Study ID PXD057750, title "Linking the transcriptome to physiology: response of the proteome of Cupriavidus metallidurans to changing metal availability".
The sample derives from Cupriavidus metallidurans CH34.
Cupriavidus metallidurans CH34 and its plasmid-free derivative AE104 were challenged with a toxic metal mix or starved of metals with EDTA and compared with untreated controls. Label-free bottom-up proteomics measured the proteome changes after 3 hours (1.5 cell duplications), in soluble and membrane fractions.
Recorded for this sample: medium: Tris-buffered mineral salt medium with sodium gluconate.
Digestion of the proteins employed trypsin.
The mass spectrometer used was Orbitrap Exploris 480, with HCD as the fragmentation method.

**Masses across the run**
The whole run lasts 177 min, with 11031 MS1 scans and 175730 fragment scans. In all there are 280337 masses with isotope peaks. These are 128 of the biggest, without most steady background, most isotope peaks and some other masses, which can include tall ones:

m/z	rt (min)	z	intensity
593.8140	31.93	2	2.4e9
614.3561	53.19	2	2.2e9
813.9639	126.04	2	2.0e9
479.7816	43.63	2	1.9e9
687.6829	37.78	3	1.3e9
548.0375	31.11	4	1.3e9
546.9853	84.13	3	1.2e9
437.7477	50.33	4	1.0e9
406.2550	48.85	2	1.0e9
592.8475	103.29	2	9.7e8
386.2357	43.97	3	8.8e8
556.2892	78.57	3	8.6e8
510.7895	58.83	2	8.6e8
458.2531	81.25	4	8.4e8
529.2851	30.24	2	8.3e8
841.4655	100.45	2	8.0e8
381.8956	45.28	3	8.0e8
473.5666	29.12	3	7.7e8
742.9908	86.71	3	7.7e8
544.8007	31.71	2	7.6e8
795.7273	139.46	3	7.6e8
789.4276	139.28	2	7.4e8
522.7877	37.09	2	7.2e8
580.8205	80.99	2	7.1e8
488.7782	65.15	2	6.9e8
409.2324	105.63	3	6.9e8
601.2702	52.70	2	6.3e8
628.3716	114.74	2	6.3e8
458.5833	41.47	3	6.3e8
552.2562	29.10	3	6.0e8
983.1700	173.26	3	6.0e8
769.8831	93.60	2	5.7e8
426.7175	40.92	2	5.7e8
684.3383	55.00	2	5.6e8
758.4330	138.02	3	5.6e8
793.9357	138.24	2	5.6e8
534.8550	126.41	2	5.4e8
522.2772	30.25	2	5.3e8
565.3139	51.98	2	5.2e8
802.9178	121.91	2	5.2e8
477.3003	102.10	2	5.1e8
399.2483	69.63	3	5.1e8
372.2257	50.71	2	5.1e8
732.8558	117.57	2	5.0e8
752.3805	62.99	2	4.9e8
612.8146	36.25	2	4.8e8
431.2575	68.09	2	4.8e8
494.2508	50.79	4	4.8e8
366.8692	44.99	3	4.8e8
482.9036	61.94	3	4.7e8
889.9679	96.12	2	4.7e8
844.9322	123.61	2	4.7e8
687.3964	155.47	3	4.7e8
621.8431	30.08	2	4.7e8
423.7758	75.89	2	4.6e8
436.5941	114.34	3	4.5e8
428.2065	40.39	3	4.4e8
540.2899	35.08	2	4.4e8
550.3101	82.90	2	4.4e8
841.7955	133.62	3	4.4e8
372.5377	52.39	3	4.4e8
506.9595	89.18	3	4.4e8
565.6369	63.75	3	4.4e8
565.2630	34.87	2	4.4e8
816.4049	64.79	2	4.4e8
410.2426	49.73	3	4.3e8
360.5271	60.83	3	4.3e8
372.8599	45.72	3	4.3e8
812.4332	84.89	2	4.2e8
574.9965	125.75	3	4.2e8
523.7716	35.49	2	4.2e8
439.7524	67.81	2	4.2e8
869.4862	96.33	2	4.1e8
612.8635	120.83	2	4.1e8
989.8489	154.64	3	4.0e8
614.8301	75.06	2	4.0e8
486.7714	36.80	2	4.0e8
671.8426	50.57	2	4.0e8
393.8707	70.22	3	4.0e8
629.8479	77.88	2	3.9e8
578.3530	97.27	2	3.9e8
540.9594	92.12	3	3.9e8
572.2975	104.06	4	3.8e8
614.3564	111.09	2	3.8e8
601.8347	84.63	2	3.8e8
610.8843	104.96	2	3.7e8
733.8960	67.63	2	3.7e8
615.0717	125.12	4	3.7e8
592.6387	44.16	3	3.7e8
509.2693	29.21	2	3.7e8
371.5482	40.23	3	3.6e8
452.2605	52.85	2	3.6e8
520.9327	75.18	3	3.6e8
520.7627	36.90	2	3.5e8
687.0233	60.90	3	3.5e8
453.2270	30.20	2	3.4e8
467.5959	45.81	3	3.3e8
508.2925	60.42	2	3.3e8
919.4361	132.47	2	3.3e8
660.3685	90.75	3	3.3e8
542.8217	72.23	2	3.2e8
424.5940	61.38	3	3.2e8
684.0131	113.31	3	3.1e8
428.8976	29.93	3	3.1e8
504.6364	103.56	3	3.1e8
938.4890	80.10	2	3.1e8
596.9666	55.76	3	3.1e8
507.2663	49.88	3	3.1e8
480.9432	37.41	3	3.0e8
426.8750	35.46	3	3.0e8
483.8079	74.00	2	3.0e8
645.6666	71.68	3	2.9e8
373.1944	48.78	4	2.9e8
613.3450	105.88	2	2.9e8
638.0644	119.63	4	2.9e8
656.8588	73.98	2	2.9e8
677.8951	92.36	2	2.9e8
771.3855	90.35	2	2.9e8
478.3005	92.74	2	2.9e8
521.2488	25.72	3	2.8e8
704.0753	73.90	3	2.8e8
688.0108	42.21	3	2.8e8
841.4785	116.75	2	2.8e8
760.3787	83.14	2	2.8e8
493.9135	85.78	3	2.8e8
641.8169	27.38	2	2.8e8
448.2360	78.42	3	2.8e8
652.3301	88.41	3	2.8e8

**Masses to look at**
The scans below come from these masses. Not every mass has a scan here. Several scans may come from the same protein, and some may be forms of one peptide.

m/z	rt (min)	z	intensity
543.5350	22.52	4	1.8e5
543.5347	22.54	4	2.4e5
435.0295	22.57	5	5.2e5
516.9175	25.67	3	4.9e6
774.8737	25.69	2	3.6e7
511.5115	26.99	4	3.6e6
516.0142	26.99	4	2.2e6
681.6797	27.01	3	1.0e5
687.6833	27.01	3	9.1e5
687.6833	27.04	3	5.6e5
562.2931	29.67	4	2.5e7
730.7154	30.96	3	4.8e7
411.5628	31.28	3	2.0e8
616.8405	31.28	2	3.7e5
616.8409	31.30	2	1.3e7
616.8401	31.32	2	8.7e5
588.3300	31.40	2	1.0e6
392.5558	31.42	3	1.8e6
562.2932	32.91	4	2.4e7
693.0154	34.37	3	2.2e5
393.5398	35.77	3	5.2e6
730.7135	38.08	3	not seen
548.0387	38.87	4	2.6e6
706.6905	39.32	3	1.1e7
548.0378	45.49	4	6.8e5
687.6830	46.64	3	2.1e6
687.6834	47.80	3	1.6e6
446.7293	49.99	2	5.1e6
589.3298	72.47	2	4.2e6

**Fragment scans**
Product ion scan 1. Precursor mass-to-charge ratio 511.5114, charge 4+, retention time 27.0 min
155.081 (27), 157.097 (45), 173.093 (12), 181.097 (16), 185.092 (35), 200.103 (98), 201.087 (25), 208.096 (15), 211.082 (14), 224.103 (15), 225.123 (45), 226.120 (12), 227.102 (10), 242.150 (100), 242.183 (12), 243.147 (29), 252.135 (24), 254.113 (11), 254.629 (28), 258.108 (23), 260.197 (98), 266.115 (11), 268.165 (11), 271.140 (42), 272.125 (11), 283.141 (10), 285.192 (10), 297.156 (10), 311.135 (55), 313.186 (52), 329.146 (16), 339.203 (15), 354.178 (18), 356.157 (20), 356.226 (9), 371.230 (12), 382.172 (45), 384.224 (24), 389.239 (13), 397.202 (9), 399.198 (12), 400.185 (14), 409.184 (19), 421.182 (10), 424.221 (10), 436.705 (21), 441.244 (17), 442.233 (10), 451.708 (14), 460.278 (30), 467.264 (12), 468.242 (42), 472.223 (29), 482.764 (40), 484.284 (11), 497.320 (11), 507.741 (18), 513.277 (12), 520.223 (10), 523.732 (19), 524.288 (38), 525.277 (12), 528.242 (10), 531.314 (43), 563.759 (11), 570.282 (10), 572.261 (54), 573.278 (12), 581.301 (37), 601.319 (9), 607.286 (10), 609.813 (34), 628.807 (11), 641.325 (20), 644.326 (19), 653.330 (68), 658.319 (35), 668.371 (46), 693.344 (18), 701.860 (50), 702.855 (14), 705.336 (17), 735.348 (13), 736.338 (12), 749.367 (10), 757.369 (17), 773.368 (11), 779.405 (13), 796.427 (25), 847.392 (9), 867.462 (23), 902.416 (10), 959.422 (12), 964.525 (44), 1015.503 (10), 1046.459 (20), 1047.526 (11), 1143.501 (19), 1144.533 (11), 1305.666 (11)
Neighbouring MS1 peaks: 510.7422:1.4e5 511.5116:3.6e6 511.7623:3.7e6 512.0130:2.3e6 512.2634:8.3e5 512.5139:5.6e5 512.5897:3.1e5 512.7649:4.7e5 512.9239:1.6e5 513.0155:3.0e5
Assignment: LQAAGAEPSGNT[-18.0106]PAQHAAEIK - highly likely
Explained peaks: 157.097 = int PS-CO, 173.093 = int AE-CO, 181.097 = int T[-18.0106]P, 185.092 = int PS, 200.103 = int QA, 201.087 = int AE, 225.123 = b2-NH3, 227.102 = int EP, 242.150 = b2, 252.135 = int T[-18.0106]PA, 254.113 = int AAE-H2O, 258.108 = int GAE, 260.197 = y2, 271.140 = int QAA, 272.125 = int AAE, 285.192 = a3, 297.156 = int PAQ, 313.186 = b3, 329.146 = int AGAE, 356.157 = int PSGN, 356.226 = a4, 371.230 = y3-H2O, 384.224 = b4, 389.239 = y3, 409.184 = int HAAE, 424.221 = b5-NH3, 441.244 = b5, 460.278 = y4, 468.242 = y14³⁺, 482.764 = y9²⁺, 524.288 = y10²⁺, 531.314 = y5, 581.301 = y11²⁺, 609.813 = y12²⁺, 641.325 = b7, 644.326 = y13-H2O²⁺, 653.330 = y13²⁺, 668.371 = y6, 693.344 = y14-NH3²⁺, 701.860 = y14²⁺, 757.369 = y15-H2O²⁺, 779.405 = y7-NH3, 796.427 = y7, 867.462 = y8, 964.525 = y9, 1305.666 = y13

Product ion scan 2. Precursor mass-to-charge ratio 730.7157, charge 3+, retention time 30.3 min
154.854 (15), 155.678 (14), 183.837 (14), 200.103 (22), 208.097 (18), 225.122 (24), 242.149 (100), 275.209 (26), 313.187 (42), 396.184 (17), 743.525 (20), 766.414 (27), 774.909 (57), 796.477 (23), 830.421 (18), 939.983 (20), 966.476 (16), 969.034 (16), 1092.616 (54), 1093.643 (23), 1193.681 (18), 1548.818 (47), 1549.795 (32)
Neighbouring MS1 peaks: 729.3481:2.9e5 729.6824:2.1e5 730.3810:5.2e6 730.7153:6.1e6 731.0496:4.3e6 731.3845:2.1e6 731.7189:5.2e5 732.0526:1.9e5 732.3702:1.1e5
Assignment: LQAAGAEPSGNTPAQHAAEIKK as its M+1 isotope - highly likely
Explained peaks: 200.103 = int QA, 225.122 = b2-NH3, 242.149 = b2, 275.209 = y2, 313.187 = b3, 774.909 = y15²⁺, 796.477 = y7, 830.421 = y16-H2O²⁺, 1092.616 = y10, 1193.681 = y11, 1548.818 = y15

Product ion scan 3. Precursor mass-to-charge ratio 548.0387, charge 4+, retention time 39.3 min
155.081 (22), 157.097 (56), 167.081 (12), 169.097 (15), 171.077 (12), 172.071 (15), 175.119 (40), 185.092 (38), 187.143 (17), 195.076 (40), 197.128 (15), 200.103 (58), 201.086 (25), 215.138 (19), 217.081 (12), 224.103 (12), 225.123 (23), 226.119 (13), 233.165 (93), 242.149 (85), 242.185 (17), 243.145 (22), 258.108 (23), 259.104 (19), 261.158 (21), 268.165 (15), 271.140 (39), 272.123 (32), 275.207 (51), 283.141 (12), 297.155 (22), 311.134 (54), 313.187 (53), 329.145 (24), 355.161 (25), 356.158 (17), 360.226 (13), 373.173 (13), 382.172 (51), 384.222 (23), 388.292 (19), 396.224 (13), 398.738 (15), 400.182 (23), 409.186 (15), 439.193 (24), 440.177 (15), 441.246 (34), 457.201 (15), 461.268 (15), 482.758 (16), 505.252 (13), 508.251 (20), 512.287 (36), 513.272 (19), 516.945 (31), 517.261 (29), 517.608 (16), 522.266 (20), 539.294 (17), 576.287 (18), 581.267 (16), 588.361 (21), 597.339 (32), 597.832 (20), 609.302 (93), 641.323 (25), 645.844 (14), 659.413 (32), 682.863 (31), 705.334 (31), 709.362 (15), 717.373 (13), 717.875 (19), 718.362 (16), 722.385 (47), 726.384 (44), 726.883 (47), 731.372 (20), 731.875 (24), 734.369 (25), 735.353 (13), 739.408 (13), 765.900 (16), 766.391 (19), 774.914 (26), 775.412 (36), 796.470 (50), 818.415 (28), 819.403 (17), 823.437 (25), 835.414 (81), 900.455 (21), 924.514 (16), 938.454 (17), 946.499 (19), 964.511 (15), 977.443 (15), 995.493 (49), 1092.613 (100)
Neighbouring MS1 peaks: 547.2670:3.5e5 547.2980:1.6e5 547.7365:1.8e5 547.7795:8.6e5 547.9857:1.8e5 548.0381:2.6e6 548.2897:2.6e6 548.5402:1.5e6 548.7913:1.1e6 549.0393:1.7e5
Compared with scan 1, this peptide measures about 146.11 Da heavier. Recurring here: scan 1's b2, b3, b4, b5 and b7. Shifted by that mass, divided by the ion's charge: that scan's y10²⁺ to 597.339 (y11²⁺ here), y12²⁺ to 682.863 (y13²⁺ here), y13²⁺ to 726.384 (y14²⁺ here), y14²⁺ to 774.914 (y15²⁺ here), y14³⁺ to 516.945 (y15³⁺ here).
Assignment: LQAAGAEPSGNTPAQHAAEIKK - almost certain
Explained peaks: 200.103 = int AAG, 225.123 = b2-NH3, 242.149 = b2, 258.108 = int GAE, 259.104 = int SGN, 271.140 = int QAA, 272.123 = int AAE, 275.207 = y2, 297.155 = int PAQ, 313.187 = b3, 329.145 = int AGAE, 355.161 = int GAEP, 356.158 = int PSGN, 384.222 = b4, 388.292 = y3, 398.738 = y7²⁺, 409.186 = int HAAE, 441.246 = b5, 457.201 = int PSGNT, 505.252 = int PAQHA, 512.287 = b6, 516.945 = y15³⁺, 576.287 = int PAQHAA, 588.361 = y5, 597.339 = y11²⁺, 641.323 = b7, 645.844 = y12-NH3²⁺, 659.413 = y6, 682.863 = y13²⁺, 717.373 = y14-H2O²⁺, 717.875 = y14-NH3²⁺, 726.384 = y14²⁺, 726.883 = y14²⁺ isotope, 765.900 = y15-H2O²⁺, 766.391 = y15-NH3²⁺, 774.914 = y15²⁺, 775.412 = y15²⁺ isotope, 796.470 = y7, 924.514 = y8, 1092.613 = y10

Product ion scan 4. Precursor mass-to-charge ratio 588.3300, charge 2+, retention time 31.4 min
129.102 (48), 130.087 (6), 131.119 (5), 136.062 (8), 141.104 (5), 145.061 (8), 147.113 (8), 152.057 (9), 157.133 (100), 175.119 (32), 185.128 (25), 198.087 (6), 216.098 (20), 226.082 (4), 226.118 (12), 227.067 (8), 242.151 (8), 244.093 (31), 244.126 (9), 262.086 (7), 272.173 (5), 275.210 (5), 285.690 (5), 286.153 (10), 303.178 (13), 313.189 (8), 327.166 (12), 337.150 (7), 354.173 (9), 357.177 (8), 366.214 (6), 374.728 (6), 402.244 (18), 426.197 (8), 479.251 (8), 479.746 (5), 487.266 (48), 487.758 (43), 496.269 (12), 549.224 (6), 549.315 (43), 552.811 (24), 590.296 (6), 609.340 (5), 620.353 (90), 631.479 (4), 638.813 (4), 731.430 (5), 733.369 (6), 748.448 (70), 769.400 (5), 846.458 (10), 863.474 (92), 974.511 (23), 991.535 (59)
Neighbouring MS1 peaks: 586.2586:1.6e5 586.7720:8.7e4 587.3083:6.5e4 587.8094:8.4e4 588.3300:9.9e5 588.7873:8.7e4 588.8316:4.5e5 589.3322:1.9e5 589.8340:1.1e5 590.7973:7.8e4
Assignment: ALQDKAFVQR - almost certain
Explained peaks: 157.133 = a2, 175.119 = y1, 185.128 = b2, 216.098 = int QD-CO, 242.151 = int LQ, 244.093 = int QD, 286.153 = y2-NH3, 303.178 = y2, 313.189 = b3, 357.177 = int LQD, 366.214 = y6-NH3²⁺, 374.728 = y6²⁺, 402.244 = y3, 487.266 = y8-H2O²⁺, 487.758 = y8-NH3²⁺, 496.269 = y8²⁺, 549.315 = y4, 552.811 = y9²⁺, 609.340 = b6-H2O, 620.353 = y5, 731.430 = y6-NH3, 748.448 = y6, 846.458 = y7-NH3, 863.474 = y7, 974.511 = y8-NH3, 991.535 = y8

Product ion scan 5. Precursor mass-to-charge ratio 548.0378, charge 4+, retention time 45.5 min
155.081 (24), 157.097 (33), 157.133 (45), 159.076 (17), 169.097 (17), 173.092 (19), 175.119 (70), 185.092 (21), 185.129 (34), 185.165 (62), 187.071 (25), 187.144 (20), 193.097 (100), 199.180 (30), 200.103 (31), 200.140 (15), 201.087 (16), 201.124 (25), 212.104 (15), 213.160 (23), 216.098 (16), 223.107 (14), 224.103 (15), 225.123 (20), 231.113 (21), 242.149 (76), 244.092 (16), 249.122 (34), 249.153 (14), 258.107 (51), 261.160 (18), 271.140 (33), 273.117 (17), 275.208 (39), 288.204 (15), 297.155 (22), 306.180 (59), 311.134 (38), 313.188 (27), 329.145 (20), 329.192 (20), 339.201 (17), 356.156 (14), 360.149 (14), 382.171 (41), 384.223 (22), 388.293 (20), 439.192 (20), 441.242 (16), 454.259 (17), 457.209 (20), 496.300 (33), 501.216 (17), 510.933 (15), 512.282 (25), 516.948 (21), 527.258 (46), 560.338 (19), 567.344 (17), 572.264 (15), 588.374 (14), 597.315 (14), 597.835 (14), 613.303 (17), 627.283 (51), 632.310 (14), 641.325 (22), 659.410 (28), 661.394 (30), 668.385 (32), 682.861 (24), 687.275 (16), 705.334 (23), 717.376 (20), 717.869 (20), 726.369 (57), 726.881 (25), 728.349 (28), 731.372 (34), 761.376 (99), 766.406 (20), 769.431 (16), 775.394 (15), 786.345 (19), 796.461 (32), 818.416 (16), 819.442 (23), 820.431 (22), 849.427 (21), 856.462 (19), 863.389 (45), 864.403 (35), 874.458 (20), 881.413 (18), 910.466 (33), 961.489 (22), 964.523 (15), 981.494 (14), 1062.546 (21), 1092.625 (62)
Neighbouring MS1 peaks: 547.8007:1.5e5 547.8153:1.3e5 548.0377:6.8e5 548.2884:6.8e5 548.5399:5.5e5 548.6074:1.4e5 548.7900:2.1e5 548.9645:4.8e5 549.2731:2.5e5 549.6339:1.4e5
The same precursor as scan 3, but 6 min later. Recurring here: scan 3's y2, y3, y5, y6, y7, y10, y13²⁺ and y15³⁺.
Assignment: LQAAGAEPSGNTPAQHAAEIKK - almost certain
Explained peaks: 225.123 = b2-NH3, 242.149 = b2, 275.208 = y2, 313.188 = b3, 384.223 = b4, 388.293 = y3, 441.242 = b5, 454.259 = y8-NH3²⁺, 512.282 = b6, 516.948 = y15³⁺, 588.374 = y5, 641.325 = b7, 659.410 = y6, 682.861 = y13²⁺, 717.376 = y14-H2O²⁺, 717.869 = y14-NH3²⁺, 766.406 = y15-NH3²⁺, 796.461 = y7, 1092.625 = y10

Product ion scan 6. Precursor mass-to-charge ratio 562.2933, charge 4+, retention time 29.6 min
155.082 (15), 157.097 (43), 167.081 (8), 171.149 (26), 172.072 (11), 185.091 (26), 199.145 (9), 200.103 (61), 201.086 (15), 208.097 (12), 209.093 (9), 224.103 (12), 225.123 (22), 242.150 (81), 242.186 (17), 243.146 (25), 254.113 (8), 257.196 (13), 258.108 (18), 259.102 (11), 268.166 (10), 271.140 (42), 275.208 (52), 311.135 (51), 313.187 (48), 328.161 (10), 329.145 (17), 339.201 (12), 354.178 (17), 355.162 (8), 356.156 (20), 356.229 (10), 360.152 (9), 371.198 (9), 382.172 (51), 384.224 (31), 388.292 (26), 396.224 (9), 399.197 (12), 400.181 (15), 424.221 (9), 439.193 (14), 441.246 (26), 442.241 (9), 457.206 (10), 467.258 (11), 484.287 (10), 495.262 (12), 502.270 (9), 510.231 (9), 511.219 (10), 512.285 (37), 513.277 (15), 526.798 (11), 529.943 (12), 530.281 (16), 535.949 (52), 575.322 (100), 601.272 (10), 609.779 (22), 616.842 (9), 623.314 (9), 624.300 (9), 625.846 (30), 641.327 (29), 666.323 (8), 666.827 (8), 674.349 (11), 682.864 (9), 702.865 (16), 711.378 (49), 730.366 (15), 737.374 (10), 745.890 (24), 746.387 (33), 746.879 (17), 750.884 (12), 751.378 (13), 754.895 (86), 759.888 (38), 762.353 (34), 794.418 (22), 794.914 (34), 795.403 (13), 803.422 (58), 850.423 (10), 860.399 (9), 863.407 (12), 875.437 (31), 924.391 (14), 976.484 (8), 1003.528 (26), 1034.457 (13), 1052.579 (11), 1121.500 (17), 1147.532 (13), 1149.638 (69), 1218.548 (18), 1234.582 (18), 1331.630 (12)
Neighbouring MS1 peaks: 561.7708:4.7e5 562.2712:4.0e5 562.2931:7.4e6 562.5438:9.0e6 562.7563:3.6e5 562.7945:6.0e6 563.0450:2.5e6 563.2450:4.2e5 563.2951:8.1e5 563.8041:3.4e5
Compared with scan 3, this peptide measures about 57.02 Da heavier. Recurring here: that scan's b2, b3, b4, b5, b6, b7, y2 and y3. Moved by the same mass, divided by the ion's charge: scan 3's y10 to 1149.638, y11²⁺ to 625.846, y13²⁺ to 711.378, y14²⁺ to 754.895, y15²⁺ to 803.422.
Assignment: LQAAGAEPSGNTPAQH[+57.0215]AAEIKK - about even or LQAAGAEPSGNTPAQHAAE[+57.0215]IKK - less likely
The site of the modification is ambiguous.
Explained peaks under the best match: 157.097 = int PS-CO, 167.081 = int PS-H2O, 172.072 = int GN, 185.091 = int PS, 200.103 = int QA, 201.086 = int AE, 225.123 = b2-NH3, 242.150 = b2, 242.186 = int IK, 257.196 = y2-H2O, 258.108 = int GAE, 259.102 = int SGN, 271.140 = int QAA, 275.208 = y2, 313.187 = b3, 328.161 = int QAAG, 329.145 = int AGAE, 355.162 = int GAEP, 356.156 = int PSGN, 356.229 = a4, 360.152 = int SGNT, 384.224 = b4, 388.292 = y3, 424.221 = b5-NH3, 441.246 = b5, 457.206 = int PSGNT, 484.287 = a6, 512.285 = b6, 526.798 = y9²⁺, 535.949 = y15³⁺, 575.322 = y10²⁺, 616.842 = y11-H2O²⁺, 623.314 = b7-H2O, 624.300 = b7-NH3, 625.846 = y11²⁺, 641.327 = b7, 674.349 = y12-NH3²⁺, 682.864 = y12²⁺, 702.865 = y13-NH3²⁺, 711.378 = y13²⁺, 745.890 = y14-H2O²⁺, 746.387 = y14-NH3²⁺, 754.895 = y14²⁺, 794.418 = y15-H2O²⁺, 794.914 = y15-NH3²⁺, 803.422 = y15²⁺, 1052.579 = y9, 1149.638 = y10

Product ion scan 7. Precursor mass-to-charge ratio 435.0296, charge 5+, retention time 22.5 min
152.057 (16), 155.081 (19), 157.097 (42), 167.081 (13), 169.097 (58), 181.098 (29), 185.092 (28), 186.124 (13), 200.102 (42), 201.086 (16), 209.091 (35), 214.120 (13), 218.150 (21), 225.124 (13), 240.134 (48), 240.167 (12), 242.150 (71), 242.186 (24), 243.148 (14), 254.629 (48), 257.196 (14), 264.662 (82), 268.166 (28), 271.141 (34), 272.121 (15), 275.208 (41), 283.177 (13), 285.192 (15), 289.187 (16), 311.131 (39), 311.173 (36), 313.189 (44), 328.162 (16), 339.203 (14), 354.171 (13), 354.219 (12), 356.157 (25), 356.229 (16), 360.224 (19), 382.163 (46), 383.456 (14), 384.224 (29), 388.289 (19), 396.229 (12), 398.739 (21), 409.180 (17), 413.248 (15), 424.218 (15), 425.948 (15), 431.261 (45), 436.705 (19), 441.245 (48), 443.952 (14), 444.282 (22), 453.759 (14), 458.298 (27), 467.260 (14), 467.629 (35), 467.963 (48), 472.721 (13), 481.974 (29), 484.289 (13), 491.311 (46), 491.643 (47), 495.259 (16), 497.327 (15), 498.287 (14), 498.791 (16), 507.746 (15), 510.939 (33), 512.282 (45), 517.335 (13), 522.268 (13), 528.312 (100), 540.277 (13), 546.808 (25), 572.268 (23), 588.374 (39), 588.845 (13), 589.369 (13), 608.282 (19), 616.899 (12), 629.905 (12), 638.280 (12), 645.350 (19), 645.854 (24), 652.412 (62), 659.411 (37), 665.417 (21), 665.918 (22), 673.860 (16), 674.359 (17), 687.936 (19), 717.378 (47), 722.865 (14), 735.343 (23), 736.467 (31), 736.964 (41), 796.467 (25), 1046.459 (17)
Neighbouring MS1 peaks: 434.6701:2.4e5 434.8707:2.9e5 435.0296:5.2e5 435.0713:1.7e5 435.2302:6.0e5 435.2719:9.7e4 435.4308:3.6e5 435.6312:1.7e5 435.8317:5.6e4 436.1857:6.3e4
Against scan 5, this peptide measures about 18.01 Da lighter. Recurring here: that scan's b4, b5, b6, y2, y3, y5, y6 and y7. Moved by the same mass, divided by the ion's charge: that scan's y13²⁺ to 673.860, y15³⁺ to 510.939.
Assignment: LQAAGAEPSGNT[-18.0106]PAQHAAEIKK - highly likely
Explained peaks: 200.102 = int AAG, 225.124 = b2-NH3, 242.150 = b2, 257.196 = y2-H2O, 271.141 = int QAA, 272.121 = int AAE, 275.208 = y2, 285.192 = a3, 313.189 = b3, 328.162 = int QAAG, 356.157 = int PSGN, 356.229 = a4, 384.224 = b4, 388.289 = y3, 398.739 = y7²⁺, 409.180 = int HAAE, 413.248 = a5, 424.218 = b5-NH3, 441.245 = b5, 453.759 = y8-H2O²⁺, 484.289 = a6, 495.259 = b6-NH3, 498.287 = y9²⁺, 498.791 = y9²⁺ isotope, 510.939 = y15³⁺, 512.282 = b6, 517.335 = y4, 546.808 = y10²⁺, 588.374 = y5, 645.350 = y12²⁺, 645.854 = y12²⁺ isotope, 659.411 = y6, 673.860 = y13²⁺, 674.359 = y13²⁺ isotope, 717.378 = y14²⁺, 796.467 = y7

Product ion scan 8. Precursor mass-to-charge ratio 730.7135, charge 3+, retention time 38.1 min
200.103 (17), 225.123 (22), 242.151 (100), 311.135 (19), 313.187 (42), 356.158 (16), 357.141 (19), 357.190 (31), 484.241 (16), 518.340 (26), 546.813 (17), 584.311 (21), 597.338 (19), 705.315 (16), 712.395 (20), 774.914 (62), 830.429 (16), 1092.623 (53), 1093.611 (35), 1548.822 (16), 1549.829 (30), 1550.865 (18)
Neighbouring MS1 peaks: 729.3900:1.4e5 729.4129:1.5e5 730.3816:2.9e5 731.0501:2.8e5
Assignment: LQAAGAEPSGNTPAQHAAEIKK as its M+1 isotope - about even
Explained peaks: 200.103 = int QA, 225.123 = b2-NH3, 242.151 = b2, 313.187 = b3, 356.158 = int PSGN, 546.813 = y10²⁺, 597.338 = y11²⁺, 774.914 = y15²⁺, 830.429 = y16-H2O²⁺, 1092.623 = y10, 1548.822 = y15, 1549.829 = y15 isotope

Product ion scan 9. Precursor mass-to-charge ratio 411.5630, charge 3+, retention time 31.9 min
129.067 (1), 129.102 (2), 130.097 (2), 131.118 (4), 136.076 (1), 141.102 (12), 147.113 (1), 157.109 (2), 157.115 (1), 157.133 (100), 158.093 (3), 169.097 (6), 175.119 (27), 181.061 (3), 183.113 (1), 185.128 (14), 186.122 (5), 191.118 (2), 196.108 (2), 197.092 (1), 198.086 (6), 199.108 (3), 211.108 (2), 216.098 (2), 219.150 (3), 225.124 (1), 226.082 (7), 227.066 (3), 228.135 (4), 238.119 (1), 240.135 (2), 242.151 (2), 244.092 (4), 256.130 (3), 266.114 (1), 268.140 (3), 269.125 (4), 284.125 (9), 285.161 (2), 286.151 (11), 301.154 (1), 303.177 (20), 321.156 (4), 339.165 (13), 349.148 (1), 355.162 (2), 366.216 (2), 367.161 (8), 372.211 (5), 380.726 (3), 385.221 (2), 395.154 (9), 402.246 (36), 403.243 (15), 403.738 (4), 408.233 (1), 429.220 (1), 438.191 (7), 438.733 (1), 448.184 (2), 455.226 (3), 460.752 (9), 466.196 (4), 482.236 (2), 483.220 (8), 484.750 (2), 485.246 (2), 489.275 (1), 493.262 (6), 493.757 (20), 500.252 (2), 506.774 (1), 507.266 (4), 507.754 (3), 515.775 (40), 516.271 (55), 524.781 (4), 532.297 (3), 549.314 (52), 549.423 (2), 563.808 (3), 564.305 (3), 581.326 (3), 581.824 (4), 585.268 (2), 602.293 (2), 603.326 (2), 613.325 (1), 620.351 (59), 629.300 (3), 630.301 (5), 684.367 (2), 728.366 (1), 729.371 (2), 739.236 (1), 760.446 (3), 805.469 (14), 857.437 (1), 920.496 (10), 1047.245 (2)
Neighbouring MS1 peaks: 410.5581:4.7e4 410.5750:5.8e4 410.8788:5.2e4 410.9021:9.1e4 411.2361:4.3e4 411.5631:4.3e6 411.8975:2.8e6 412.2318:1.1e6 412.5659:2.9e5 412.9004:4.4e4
Compared with scan 4, the neutral mass is about 57.02 Da heavier. Shared peaks include scan 4's b2, y1, y2, y3, y4 and y5. Shifted by that mass, divided by the ion's charge: that scan's y6 to 805.469, y7 to 920.496, y8²⁺ to 524.781, y9²⁺ to 581.326.
Assignment: ALQDK[+57.0215]AFVQR - highly likely
Explained peaks: 157.109 = y1-H2O, 157.133 = a2, 158.093 = y1-NH3, 175.119 = y1, 185.128 = b2, 216.098 = int QD-CO, 228.135 = int VQ, 242.151 = int LQ, 244.092 = int QD, 286.151 = y2-NH3, 303.177 = y2, 385.221 = y3-NH3, 402.246 = y3, 460.752 = y7²⁺, 515.775 = y8-H2O²⁺, 516.271 = y8-NH3²⁺, 524.781 = y8²⁺, 549.314 = y4, 581.326 = y9²⁺, 603.326 = y5-NH3, 613.325 = b5, 620.351 = y5, 684.367 = b6, 805.469 = y6, 920.496 = y7

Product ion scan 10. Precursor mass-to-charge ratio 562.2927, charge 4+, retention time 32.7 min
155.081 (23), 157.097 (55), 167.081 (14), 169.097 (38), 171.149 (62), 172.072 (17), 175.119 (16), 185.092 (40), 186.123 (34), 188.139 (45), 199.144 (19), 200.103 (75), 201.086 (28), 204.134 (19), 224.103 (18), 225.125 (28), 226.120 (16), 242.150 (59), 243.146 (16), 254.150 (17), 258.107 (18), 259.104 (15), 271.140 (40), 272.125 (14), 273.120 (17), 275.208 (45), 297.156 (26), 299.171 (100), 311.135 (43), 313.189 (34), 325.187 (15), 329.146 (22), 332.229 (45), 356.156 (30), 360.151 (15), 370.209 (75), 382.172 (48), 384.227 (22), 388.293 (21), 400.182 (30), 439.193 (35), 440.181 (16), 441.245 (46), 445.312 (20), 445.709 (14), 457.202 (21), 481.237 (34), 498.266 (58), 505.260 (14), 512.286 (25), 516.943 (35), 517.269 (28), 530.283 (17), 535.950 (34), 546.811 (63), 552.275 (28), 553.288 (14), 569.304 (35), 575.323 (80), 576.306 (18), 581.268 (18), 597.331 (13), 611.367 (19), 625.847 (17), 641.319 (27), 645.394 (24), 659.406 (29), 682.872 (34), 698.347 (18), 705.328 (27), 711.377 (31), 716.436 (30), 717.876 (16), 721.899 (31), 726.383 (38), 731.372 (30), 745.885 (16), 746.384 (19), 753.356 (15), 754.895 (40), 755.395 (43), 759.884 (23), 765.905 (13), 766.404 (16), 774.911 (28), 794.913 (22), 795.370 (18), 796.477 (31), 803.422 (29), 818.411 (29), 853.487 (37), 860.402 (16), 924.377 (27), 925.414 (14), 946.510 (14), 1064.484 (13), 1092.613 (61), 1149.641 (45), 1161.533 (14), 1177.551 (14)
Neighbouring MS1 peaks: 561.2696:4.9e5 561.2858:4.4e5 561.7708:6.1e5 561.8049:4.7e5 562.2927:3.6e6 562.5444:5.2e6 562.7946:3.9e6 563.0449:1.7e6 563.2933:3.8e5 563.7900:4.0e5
Assignment: LQAAGAEPSGNTPAQHAAEIK[+57.0215]K - about even or LQAAGAEPSGNTPAQHAAEIKK[+57.0215] - less likely
The site of the modification is ambiguous.
Explained peaks under the best match: 200.103 = int AAG, 225.125 = b2-NH3, 242.150 = b2, 258.107 = int GAE, 259.104 = int SGN, 271.140 = int QAA, 272.125 = int AAE, 273.120 = int GNT, 297.156 = int PAQ, 313.189 = b3, 329.146 = int AGAE, 332.229 = y2, 356.156 = int PSGN, 360.151 = int SGNT, 384.227 = b4, 441.245 = b5, 445.312 = y3, 457.202 = int PSGNT, 512.286 = b6, 535.950 = y15³⁺, 575.323 = y10²⁺, 625.847 = y11²⁺, 641.319 = b7, 645.394 = y5, 682.872 = y12²⁺, 711.377 = y13²⁺, 716.436 = y6, 745.885 = y14-H2O²⁺, 746.384 = y14-NH3²⁺, 754.895 = y14²⁺, 755.395 = y14²⁺ isotope, 794.913 = y15-NH3²⁺, 803.422 = y15²⁺, 853.487 = y7, 1149.641 = y10, 1177.551 = b13-NH3

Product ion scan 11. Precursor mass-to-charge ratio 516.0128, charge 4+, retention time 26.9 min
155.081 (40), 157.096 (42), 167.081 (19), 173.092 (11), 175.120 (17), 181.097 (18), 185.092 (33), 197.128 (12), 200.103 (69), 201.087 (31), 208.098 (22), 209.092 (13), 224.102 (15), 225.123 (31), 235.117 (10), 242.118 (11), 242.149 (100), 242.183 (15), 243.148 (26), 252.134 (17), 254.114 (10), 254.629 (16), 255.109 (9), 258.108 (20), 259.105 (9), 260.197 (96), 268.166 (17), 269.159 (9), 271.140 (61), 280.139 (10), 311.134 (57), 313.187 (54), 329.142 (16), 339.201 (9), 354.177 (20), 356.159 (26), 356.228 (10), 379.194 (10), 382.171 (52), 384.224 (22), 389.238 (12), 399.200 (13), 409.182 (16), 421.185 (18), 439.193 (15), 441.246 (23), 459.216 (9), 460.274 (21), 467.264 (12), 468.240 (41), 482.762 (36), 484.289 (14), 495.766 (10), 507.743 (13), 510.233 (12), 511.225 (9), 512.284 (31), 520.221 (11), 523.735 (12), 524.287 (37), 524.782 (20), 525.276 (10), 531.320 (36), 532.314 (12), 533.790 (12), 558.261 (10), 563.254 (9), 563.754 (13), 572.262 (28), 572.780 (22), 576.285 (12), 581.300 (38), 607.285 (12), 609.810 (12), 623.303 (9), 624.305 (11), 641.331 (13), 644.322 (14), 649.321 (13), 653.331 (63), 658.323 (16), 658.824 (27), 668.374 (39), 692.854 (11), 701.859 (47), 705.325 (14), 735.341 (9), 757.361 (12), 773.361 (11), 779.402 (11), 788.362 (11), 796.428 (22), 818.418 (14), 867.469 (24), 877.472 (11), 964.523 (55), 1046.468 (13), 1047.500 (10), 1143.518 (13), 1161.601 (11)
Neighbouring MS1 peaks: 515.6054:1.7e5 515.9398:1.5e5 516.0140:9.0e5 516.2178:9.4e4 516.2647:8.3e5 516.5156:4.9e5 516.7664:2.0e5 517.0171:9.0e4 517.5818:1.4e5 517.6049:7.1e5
Against scan 1, this peptide measures about 18.01 Da heavier. The peaks in common include that scan's y3, y4, y5, y6, y7, y8, y9 and y9²⁺.
Assignment: LQAAGAEPSGNTPAQHAAEIK - almost certain
Explained peaks: 157.096 = int PS-CO, 167.081 = int PS-H2O, 173.092 = int AE-CO, 185.092 = int PS, 200.103 = int QA, 201.087 = int AE, 225.123 = b2-NH3, 242.149 = b2, 258.108 = int GAE, 259.105 = int SGN, 260.197 = y2, 271.140 = int QAA, 280.139 = int HAA, 313.187 = b3, 356.159 = int PSGN, 356.228 = a4, 384.224 = b4, 389.238 = y3, 409.182 = int HAAE, 441.246 = b5, 460.274 = y4, 482.762 = y9²⁺, 484.289 = a6, 512.284 = b6, 524.287 = y10-H2O²⁺, 524.782 = y10-NH3²⁺, 531.320 = y5, 576.285 = int PAQHAA, 581.300 = y11-H2O²⁺, 609.810 = y12-H2O²⁺, 624.305 = b7-NH3, 641.331 = b7, 653.331 = y13-H2O²⁺, 668.374 = y6, 701.859 = y14-H2O²⁺, 757.361 = b16-NH3²⁺, 779.402 = y7-NH3, 796.428 = y7, 867.469 = y8, 964.523 = y9, 1161.601 = y11-H2O

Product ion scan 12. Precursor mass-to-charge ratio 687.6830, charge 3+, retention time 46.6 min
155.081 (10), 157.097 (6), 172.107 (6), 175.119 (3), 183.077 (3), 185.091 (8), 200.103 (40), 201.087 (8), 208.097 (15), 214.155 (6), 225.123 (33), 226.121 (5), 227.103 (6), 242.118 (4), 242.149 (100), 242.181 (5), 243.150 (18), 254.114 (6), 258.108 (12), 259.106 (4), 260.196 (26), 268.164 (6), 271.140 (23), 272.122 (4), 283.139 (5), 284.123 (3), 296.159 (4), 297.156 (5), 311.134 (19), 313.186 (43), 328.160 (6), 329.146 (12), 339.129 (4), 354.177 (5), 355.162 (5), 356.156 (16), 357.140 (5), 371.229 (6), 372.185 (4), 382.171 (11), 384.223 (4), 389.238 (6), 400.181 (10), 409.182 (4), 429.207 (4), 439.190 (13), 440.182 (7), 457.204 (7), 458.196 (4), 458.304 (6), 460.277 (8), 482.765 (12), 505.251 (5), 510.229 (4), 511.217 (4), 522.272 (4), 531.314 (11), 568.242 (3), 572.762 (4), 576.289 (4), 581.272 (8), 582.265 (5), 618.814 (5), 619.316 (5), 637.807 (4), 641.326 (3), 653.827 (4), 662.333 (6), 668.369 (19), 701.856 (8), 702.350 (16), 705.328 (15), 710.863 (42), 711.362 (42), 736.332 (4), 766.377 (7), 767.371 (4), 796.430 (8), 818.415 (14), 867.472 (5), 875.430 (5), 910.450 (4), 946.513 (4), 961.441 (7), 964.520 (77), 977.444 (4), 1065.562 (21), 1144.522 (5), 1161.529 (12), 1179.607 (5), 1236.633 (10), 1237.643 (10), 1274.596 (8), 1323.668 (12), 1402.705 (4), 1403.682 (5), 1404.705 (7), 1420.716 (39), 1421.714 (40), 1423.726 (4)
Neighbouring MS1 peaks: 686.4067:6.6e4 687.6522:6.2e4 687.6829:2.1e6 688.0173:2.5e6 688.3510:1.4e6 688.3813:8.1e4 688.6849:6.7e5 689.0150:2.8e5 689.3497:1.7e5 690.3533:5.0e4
The same neutral mass as scan 11, at another charge, but 20 min later. Shared peaks include scan 11's y3, y4, y5, y6, y7, y8, y9 and y9²⁺.
Assignment: LQAAGAEPSGNTPAQHAAEIK - almost certain
Explained peaks: 157.097 = int PS-CO, 172.107 = int QA-CO, 183.077 = int AE-H2O, 185.091 = int PS, 200.103 = int QA, 201.087 = int AE, 214.155 = a2, 225.123 = b2-NH3, 227.103 = int EP, 242.149 = b2, 243.150 = b2 isotope, 254.114 = int AAE-H2O, 258.108 = int GAE, 260.196 = y2, 271.140 = int QAA, 272.122 = int AAE, 296.159 = b3-NH3, 297.156 = int PAQ, 313.186 = b3, 328.160 = int QAAG, 329.146 = int AGAE, 355.162 = int GAEP, 356.156 = int PSGN, 371.229 = y3-H2O, 384.223 = b4, 389.238 = y3, 409.182 = int HAAE, 457.204 = int PSGNT, 460.277 = y4, 482.765 = y9²⁺, 505.251 = int PAQHA, 531.314 = y5, 576.289 = int PAQHAA, 618.814 = y12²⁺, 619.316 = y12²⁺ isotope, 641.326 = b7, 653.827 = y13-NH3²⁺, 662.333 = y13²⁺, 668.369 = y6, 701.856 = y14-H2O²⁺, 702.350 = y14-NH3²⁺, 710.863 = y14²⁺, 711.362 = y14²⁺ isotope, 766.377 = y15-H2O²⁺, 796.430 = y7, 867.472 = y8, 910.450 = y19²⁺, 946.513 = y9-H2O, 964.520 = y9, 1065.562 = y10, 1179.607 = y11, 1236.633 = y12, 1237.643 = y12 isotope, 1323.668 = y13, 1402.705 = y14-H2O, 1403.682 = y14-NH3, 1420.716 = y14, 1421.714 = y14 isotope

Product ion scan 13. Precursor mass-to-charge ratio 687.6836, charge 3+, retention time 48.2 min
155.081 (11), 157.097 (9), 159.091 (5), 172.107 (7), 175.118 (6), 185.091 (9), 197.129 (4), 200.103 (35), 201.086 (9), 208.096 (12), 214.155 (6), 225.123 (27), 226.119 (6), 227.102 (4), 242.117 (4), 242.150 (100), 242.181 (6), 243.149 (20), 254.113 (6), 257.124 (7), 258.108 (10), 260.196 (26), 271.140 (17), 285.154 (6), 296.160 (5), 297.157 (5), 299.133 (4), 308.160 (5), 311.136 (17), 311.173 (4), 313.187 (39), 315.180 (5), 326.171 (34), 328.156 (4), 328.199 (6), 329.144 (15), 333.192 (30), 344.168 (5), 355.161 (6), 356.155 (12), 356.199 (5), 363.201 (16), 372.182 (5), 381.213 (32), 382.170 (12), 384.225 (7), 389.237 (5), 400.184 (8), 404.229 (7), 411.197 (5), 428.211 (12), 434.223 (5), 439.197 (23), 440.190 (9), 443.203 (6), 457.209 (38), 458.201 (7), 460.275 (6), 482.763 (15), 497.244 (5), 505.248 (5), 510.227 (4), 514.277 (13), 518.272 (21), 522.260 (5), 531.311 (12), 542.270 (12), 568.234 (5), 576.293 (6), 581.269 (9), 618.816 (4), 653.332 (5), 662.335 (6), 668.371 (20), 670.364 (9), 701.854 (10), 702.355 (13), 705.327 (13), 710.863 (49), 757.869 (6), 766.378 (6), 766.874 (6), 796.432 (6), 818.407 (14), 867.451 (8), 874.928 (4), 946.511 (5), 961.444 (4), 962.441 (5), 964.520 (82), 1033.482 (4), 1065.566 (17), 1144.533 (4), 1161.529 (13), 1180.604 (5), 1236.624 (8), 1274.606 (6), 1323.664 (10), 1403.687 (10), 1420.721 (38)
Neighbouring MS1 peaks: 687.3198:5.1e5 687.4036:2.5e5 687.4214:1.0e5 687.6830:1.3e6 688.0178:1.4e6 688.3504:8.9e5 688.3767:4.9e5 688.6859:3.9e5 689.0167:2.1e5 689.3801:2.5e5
Same precursor as scan 12, but 2 min later. Recurring here: that scan's y9²⁺, y10, y12, y12²⁺, y13, y13²⁺, y14 and y14²⁺.
Assignment: LQAAGAEPSGNTPAQHAAEIK - almost certain
Explained peaks: 157.097 = int PS-CO, 172.107 = int QA-CO, 185.091 = int PS, 200.103 = int QA, 201.086 = int AE, 214.155 = a2, 225.123 = b2-NH3, 227.102 = int EP, 242.150 = b2, 258.108 = int GAE, 260.196 = y2, 271.140 = int QAA, 296.160 = b3-NH3, 297.157 = int PAQ, 313.187 = b3, 326.171 = y6-NH3²⁺, 329.144 = int AGAE, 355.161 = int GAEP, 356.155 = int PSGN, 384.225 = b4, 389.237 = y3, 460.275 = y4, 482.763 = y9²⁺, 505.248 = int PAQHA, 531.311 = y5, 618.816 = y12²⁺, 653.332 = y13-H2O²⁺, 662.335 = y13²⁺, 668.371 = y6, 701.854 = y14-H2O²⁺, 702.355 = y14-NH3²⁺, 710.863 = y14²⁺, 766.378 = y15-H2O²⁺, 766.874 = y15-NH3²⁺, 796.432 = y7, 874.928 = y18²⁺, 946.511 = y9-H2O, 964.520 = y9, 1065.566 = y10, 1236.624 = y12, 1323.664 = y13, 1403.687 = y14-NH3, 1420.721 = y14

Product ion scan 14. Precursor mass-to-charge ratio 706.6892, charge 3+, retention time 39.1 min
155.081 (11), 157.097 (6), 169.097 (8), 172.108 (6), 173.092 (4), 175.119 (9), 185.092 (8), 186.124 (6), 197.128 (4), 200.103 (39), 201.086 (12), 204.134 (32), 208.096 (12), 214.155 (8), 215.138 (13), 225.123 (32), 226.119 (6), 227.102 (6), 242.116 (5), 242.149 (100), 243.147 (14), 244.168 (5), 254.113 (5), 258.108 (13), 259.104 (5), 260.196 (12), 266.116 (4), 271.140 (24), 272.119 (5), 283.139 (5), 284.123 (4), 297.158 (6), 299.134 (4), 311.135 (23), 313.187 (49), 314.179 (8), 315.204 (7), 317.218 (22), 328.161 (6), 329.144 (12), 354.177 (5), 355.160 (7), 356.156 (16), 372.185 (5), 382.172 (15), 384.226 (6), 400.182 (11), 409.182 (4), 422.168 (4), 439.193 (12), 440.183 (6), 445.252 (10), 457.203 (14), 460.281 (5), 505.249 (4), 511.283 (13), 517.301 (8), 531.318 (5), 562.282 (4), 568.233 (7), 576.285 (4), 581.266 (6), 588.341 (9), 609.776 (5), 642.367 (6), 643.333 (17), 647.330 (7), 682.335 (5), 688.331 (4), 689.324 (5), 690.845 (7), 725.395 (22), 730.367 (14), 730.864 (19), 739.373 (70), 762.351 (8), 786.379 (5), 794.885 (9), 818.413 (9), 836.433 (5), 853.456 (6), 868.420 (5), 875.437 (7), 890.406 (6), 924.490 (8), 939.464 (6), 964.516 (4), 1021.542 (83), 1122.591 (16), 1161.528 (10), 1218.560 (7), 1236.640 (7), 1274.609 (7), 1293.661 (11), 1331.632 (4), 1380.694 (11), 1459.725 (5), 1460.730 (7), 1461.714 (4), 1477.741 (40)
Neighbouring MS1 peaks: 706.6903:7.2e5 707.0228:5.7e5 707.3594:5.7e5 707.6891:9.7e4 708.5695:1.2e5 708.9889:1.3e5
Compared with scan 13, the neutral mass is about 57.02 Da heavier. Recurring here: scan 13's b2, b3 and b4. Moved by the same mass: that scan's y2 to 317.218, y4 to 517.301, y5 to 588.341, y6 to 725.395, y7 to 853.456.
Assignment: LQAAGAEPSGNTPAQHAAEIK[+57.0215] - more likely than not
Explained peaks: 157.097 = int PS-CO, 169.097 = int PA, 172.108 = int QA-CO, 173.092 = int AE-CO, 185.092 = int PS, 186.124 = y1-H2O, 200.103 = int QA, 201.086 = int AE, 204.134 = y1, 214.155 = a2, 225.123 = b2-NH3, 227.102 = int EP, 242.149 = b2, 258.108 = int GAE, 259.104 = int SGN, 271.140 = int QAA, 297.158 = int PAQ, 313.187 = b3, 317.218 = y2, 328.161 = int QAAG, 329.144 = int AGAE, 355.160 = int GAEP, 356.156 = int PSGN, 384.226 = b4, 409.182 = int HAAE, 457.203 = int PSGNT, 505.249 = int PAQHA, 511.283 = y9²⁺, 517.301 = y4, 588.341 = y5, 647.330 = y12²⁺, 682.335 = y13-NH3²⁺, 690.845 = y13²⁺, 725.395 = y6, 730.367 = y14-H2O²⁺, 730.864 = y14-NH3²⁺, 739.373 = y14²⁺, 794.885 = y15-H2O²⁺, 836.433 = y7-NH3, 853.456 = y7, 924.490 = y8, 1021.542 = y9, 1122.591 = y10, 1236.640 = y11, 1293.661 = y12, 1380.694 = y13, 1459.725 = y14-H2O, 1460.730 = y14-NH3, 1477.741 = y14

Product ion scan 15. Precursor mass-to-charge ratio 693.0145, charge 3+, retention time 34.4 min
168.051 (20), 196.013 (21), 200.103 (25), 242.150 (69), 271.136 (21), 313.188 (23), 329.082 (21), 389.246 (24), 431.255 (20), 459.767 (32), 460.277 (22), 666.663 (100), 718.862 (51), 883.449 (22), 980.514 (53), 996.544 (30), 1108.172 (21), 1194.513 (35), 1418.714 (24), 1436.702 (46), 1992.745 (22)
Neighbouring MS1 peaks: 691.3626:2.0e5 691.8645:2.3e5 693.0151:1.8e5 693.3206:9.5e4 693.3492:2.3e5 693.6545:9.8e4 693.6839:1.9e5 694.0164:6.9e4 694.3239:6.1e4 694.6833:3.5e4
Assignment: LQAAGAEPSGNTPAQH[+15.9949]AAEIK - less likely or LQAAGAEPSGNTP[+15.9949]AQHAAEIK - less likely
The site of the modification is ambiguous.
Explained peaks under the best match: 200.103 = int QA, 242.150 = b2, 313.188 = b3, 389.246 = y3, 460.277 = y4, 718.862 = y14²⁺, 883.449 = y8, 980.514 = y9, 1418.714 = y14-H2O, 1436.702 = y14

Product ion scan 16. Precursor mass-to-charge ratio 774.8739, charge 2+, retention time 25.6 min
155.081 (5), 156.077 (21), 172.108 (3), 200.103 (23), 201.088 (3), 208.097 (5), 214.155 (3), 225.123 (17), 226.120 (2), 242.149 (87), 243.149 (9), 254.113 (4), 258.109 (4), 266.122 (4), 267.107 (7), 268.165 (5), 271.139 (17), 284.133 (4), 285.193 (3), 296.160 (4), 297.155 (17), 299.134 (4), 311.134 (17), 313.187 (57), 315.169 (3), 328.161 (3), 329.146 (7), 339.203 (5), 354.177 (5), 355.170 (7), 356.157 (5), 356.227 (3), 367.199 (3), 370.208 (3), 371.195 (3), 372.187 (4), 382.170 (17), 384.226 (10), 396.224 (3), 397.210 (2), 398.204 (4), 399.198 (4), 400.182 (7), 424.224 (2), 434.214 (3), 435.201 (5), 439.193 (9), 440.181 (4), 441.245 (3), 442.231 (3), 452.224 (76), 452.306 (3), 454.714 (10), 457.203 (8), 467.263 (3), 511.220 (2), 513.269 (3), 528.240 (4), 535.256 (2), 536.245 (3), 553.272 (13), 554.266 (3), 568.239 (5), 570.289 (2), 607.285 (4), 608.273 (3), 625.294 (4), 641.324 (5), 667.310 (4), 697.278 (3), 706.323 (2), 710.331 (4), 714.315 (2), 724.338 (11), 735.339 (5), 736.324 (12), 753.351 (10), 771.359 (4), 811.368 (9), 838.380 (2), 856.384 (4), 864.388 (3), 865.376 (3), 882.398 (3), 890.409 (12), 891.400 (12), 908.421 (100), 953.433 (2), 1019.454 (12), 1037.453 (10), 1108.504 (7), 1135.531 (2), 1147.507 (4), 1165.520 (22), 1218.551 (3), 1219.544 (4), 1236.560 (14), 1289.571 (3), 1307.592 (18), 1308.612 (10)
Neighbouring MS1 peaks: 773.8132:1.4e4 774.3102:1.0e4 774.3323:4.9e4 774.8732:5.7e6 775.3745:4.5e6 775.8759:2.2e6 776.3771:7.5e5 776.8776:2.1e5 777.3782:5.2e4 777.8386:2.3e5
Relative to scan 11, the neutral mass is about 512.29 Da lighter. Shared peaks include that scan's b2, b3, b4, b5 and b7. Shifted by that mass: that scan's y7 to 284.133 (y2 here), y8 to 355.170 (y3 here), y9 to 452.224 (y4 here).
Assignment: LQAAGAEPSGNTPAQH - almost certain
Explained peaks: 156.077 = y1, 172.108 = int QA-CO, 200.103 = int QA, 201.088 = int AE, 214.155 = a2, 225.123 = b2-NH3, 242.149 = b2, 258.109 = int GAE, 267.107 = y2-NH3, 271.139 = int QAA, 284.133 = y2, 285.193 = a3, 296.160 = b3-NH3, 297.155 = int PAQ, 313.187 = b3, 328.161 = int QAAG, 329.146 = int AGAE, 355.170 = y3, 356.157 = int PSGN, 356.227 = a4, 367.199 = b4-NH3, 384.226 = b4, 398.204 = int TPAQ, 424.224 = b5-NH3, 434.214 = y4-H2O, 435.201 = y4-NH3, 441.245 = b5, 452.224 = y4, 454.714 = y9²⁺, 457.203 = int PSGNT, 535.256 = y5-H2O, 536.245 = y5-NH3, 553.272 = y5, 641.324 = b7, 667.310 = y6, 706.323 = y7-H2O, 724.338 = y7, 811.368 = y8, 890.409 = y9-H2O, 891.400 = y9-NH3, 908.421 = y9, 1019.454 = y10-H2O, 1037.453 = y10, 1108.504 = y11, 1147.507 = y12-H2O, 1165.520 = y12, 1218.551 = y13-H2O, 1219.544 = y13-NH3, 1236.560 = y13, 1289.571 = y14-H2O, 1307.592 = y14

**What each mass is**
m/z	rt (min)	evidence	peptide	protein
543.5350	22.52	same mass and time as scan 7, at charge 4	LQAAGAEPSGNT[-18.0106]PAQHAAEIKK	bug
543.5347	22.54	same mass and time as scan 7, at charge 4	LQAAGAEPSGNT[-18.0106]PAQHAAEIKK	bug
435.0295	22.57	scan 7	LQAAGAEPSGNT[-18.0106]PAQHAAEIKK	bug
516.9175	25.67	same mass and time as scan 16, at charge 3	LQAAGAEPSGNTPAQH	bug
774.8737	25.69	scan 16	LQAAGAEPSGNTPAQH	bug
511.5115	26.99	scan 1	LQAAGAEPSGNT[-18.0106]PAQHAAEIK	bug
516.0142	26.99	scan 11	LQAAGAEPSGNTPAQHAAEIK	bug
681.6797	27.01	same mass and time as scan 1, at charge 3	LQAAGAEPSGNT[-18.0106]PAQHAAEIK	bug
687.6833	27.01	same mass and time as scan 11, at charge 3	LQAAGAEPSGNTPAQHAAEIK	bug
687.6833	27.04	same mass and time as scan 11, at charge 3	LQAAGAEPSGNTPAQHAAEIK	bug
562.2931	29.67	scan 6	LQAAGAEPSGNTPAQH[+57.0215]AAEIKK (uncertain)	bug, if the peptide is right
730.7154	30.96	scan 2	LQAAGAEPSGNTPAQHAAEIKK as its M+1 isotope	bug
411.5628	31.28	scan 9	ALQDK[+57.0215]AFVQR	bug
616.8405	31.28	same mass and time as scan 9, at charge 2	ALQDK[+57.0215]AFVQR	bug
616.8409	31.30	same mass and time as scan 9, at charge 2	ALQDK[+57.0215]AFVQR	bug
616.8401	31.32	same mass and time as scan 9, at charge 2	ALQDK[+57.0215]AFVQR	bug
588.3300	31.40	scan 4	ALQDKAFVQR	bug
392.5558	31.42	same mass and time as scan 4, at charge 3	ALQDKAFVQR	bug
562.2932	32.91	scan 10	LQAAGAEPSGNTPAQHAAEIK[+57.0215]K (only a guess)	bug, if the peptide is right
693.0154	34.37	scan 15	LQAAGAEPSGNTPAQH[+15.9949]AAEIK (only a guess)	bug, if the peptide is right
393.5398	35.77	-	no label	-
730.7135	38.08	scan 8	LQAAGAEPSGNTPAQHAAEIKK as its M+1 isotope (uncertain)	bug, if the peptide is right
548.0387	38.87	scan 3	LQAAGAEPSGNTPAQHAAEIKK	bug
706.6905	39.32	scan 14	LQAAGAEPSGNTPAQHAAEIK[+57.0215] (uncertain)	bug, if the peptide is right
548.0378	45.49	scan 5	LQAAGAEPSGNTPAQHAAEIKK	bug
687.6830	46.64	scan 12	LQAAGAEPSGNTPAQHAAEIK	bug
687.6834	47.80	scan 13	LQAAGAEPSGNTPAQHAAEIK	bug
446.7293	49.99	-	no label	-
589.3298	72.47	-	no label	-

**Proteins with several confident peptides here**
- Scans 1, 2, 3, 4, 5, 7, 9, 11, 12, 13 and 16: 4 peptides of Extra-cytoplasmic Solute Receptor protein (bug, Q1LR19). These scans cover residues 277-308 of its 326 residues. Scans 6, 8, 10, 14 and 15 may belong here too.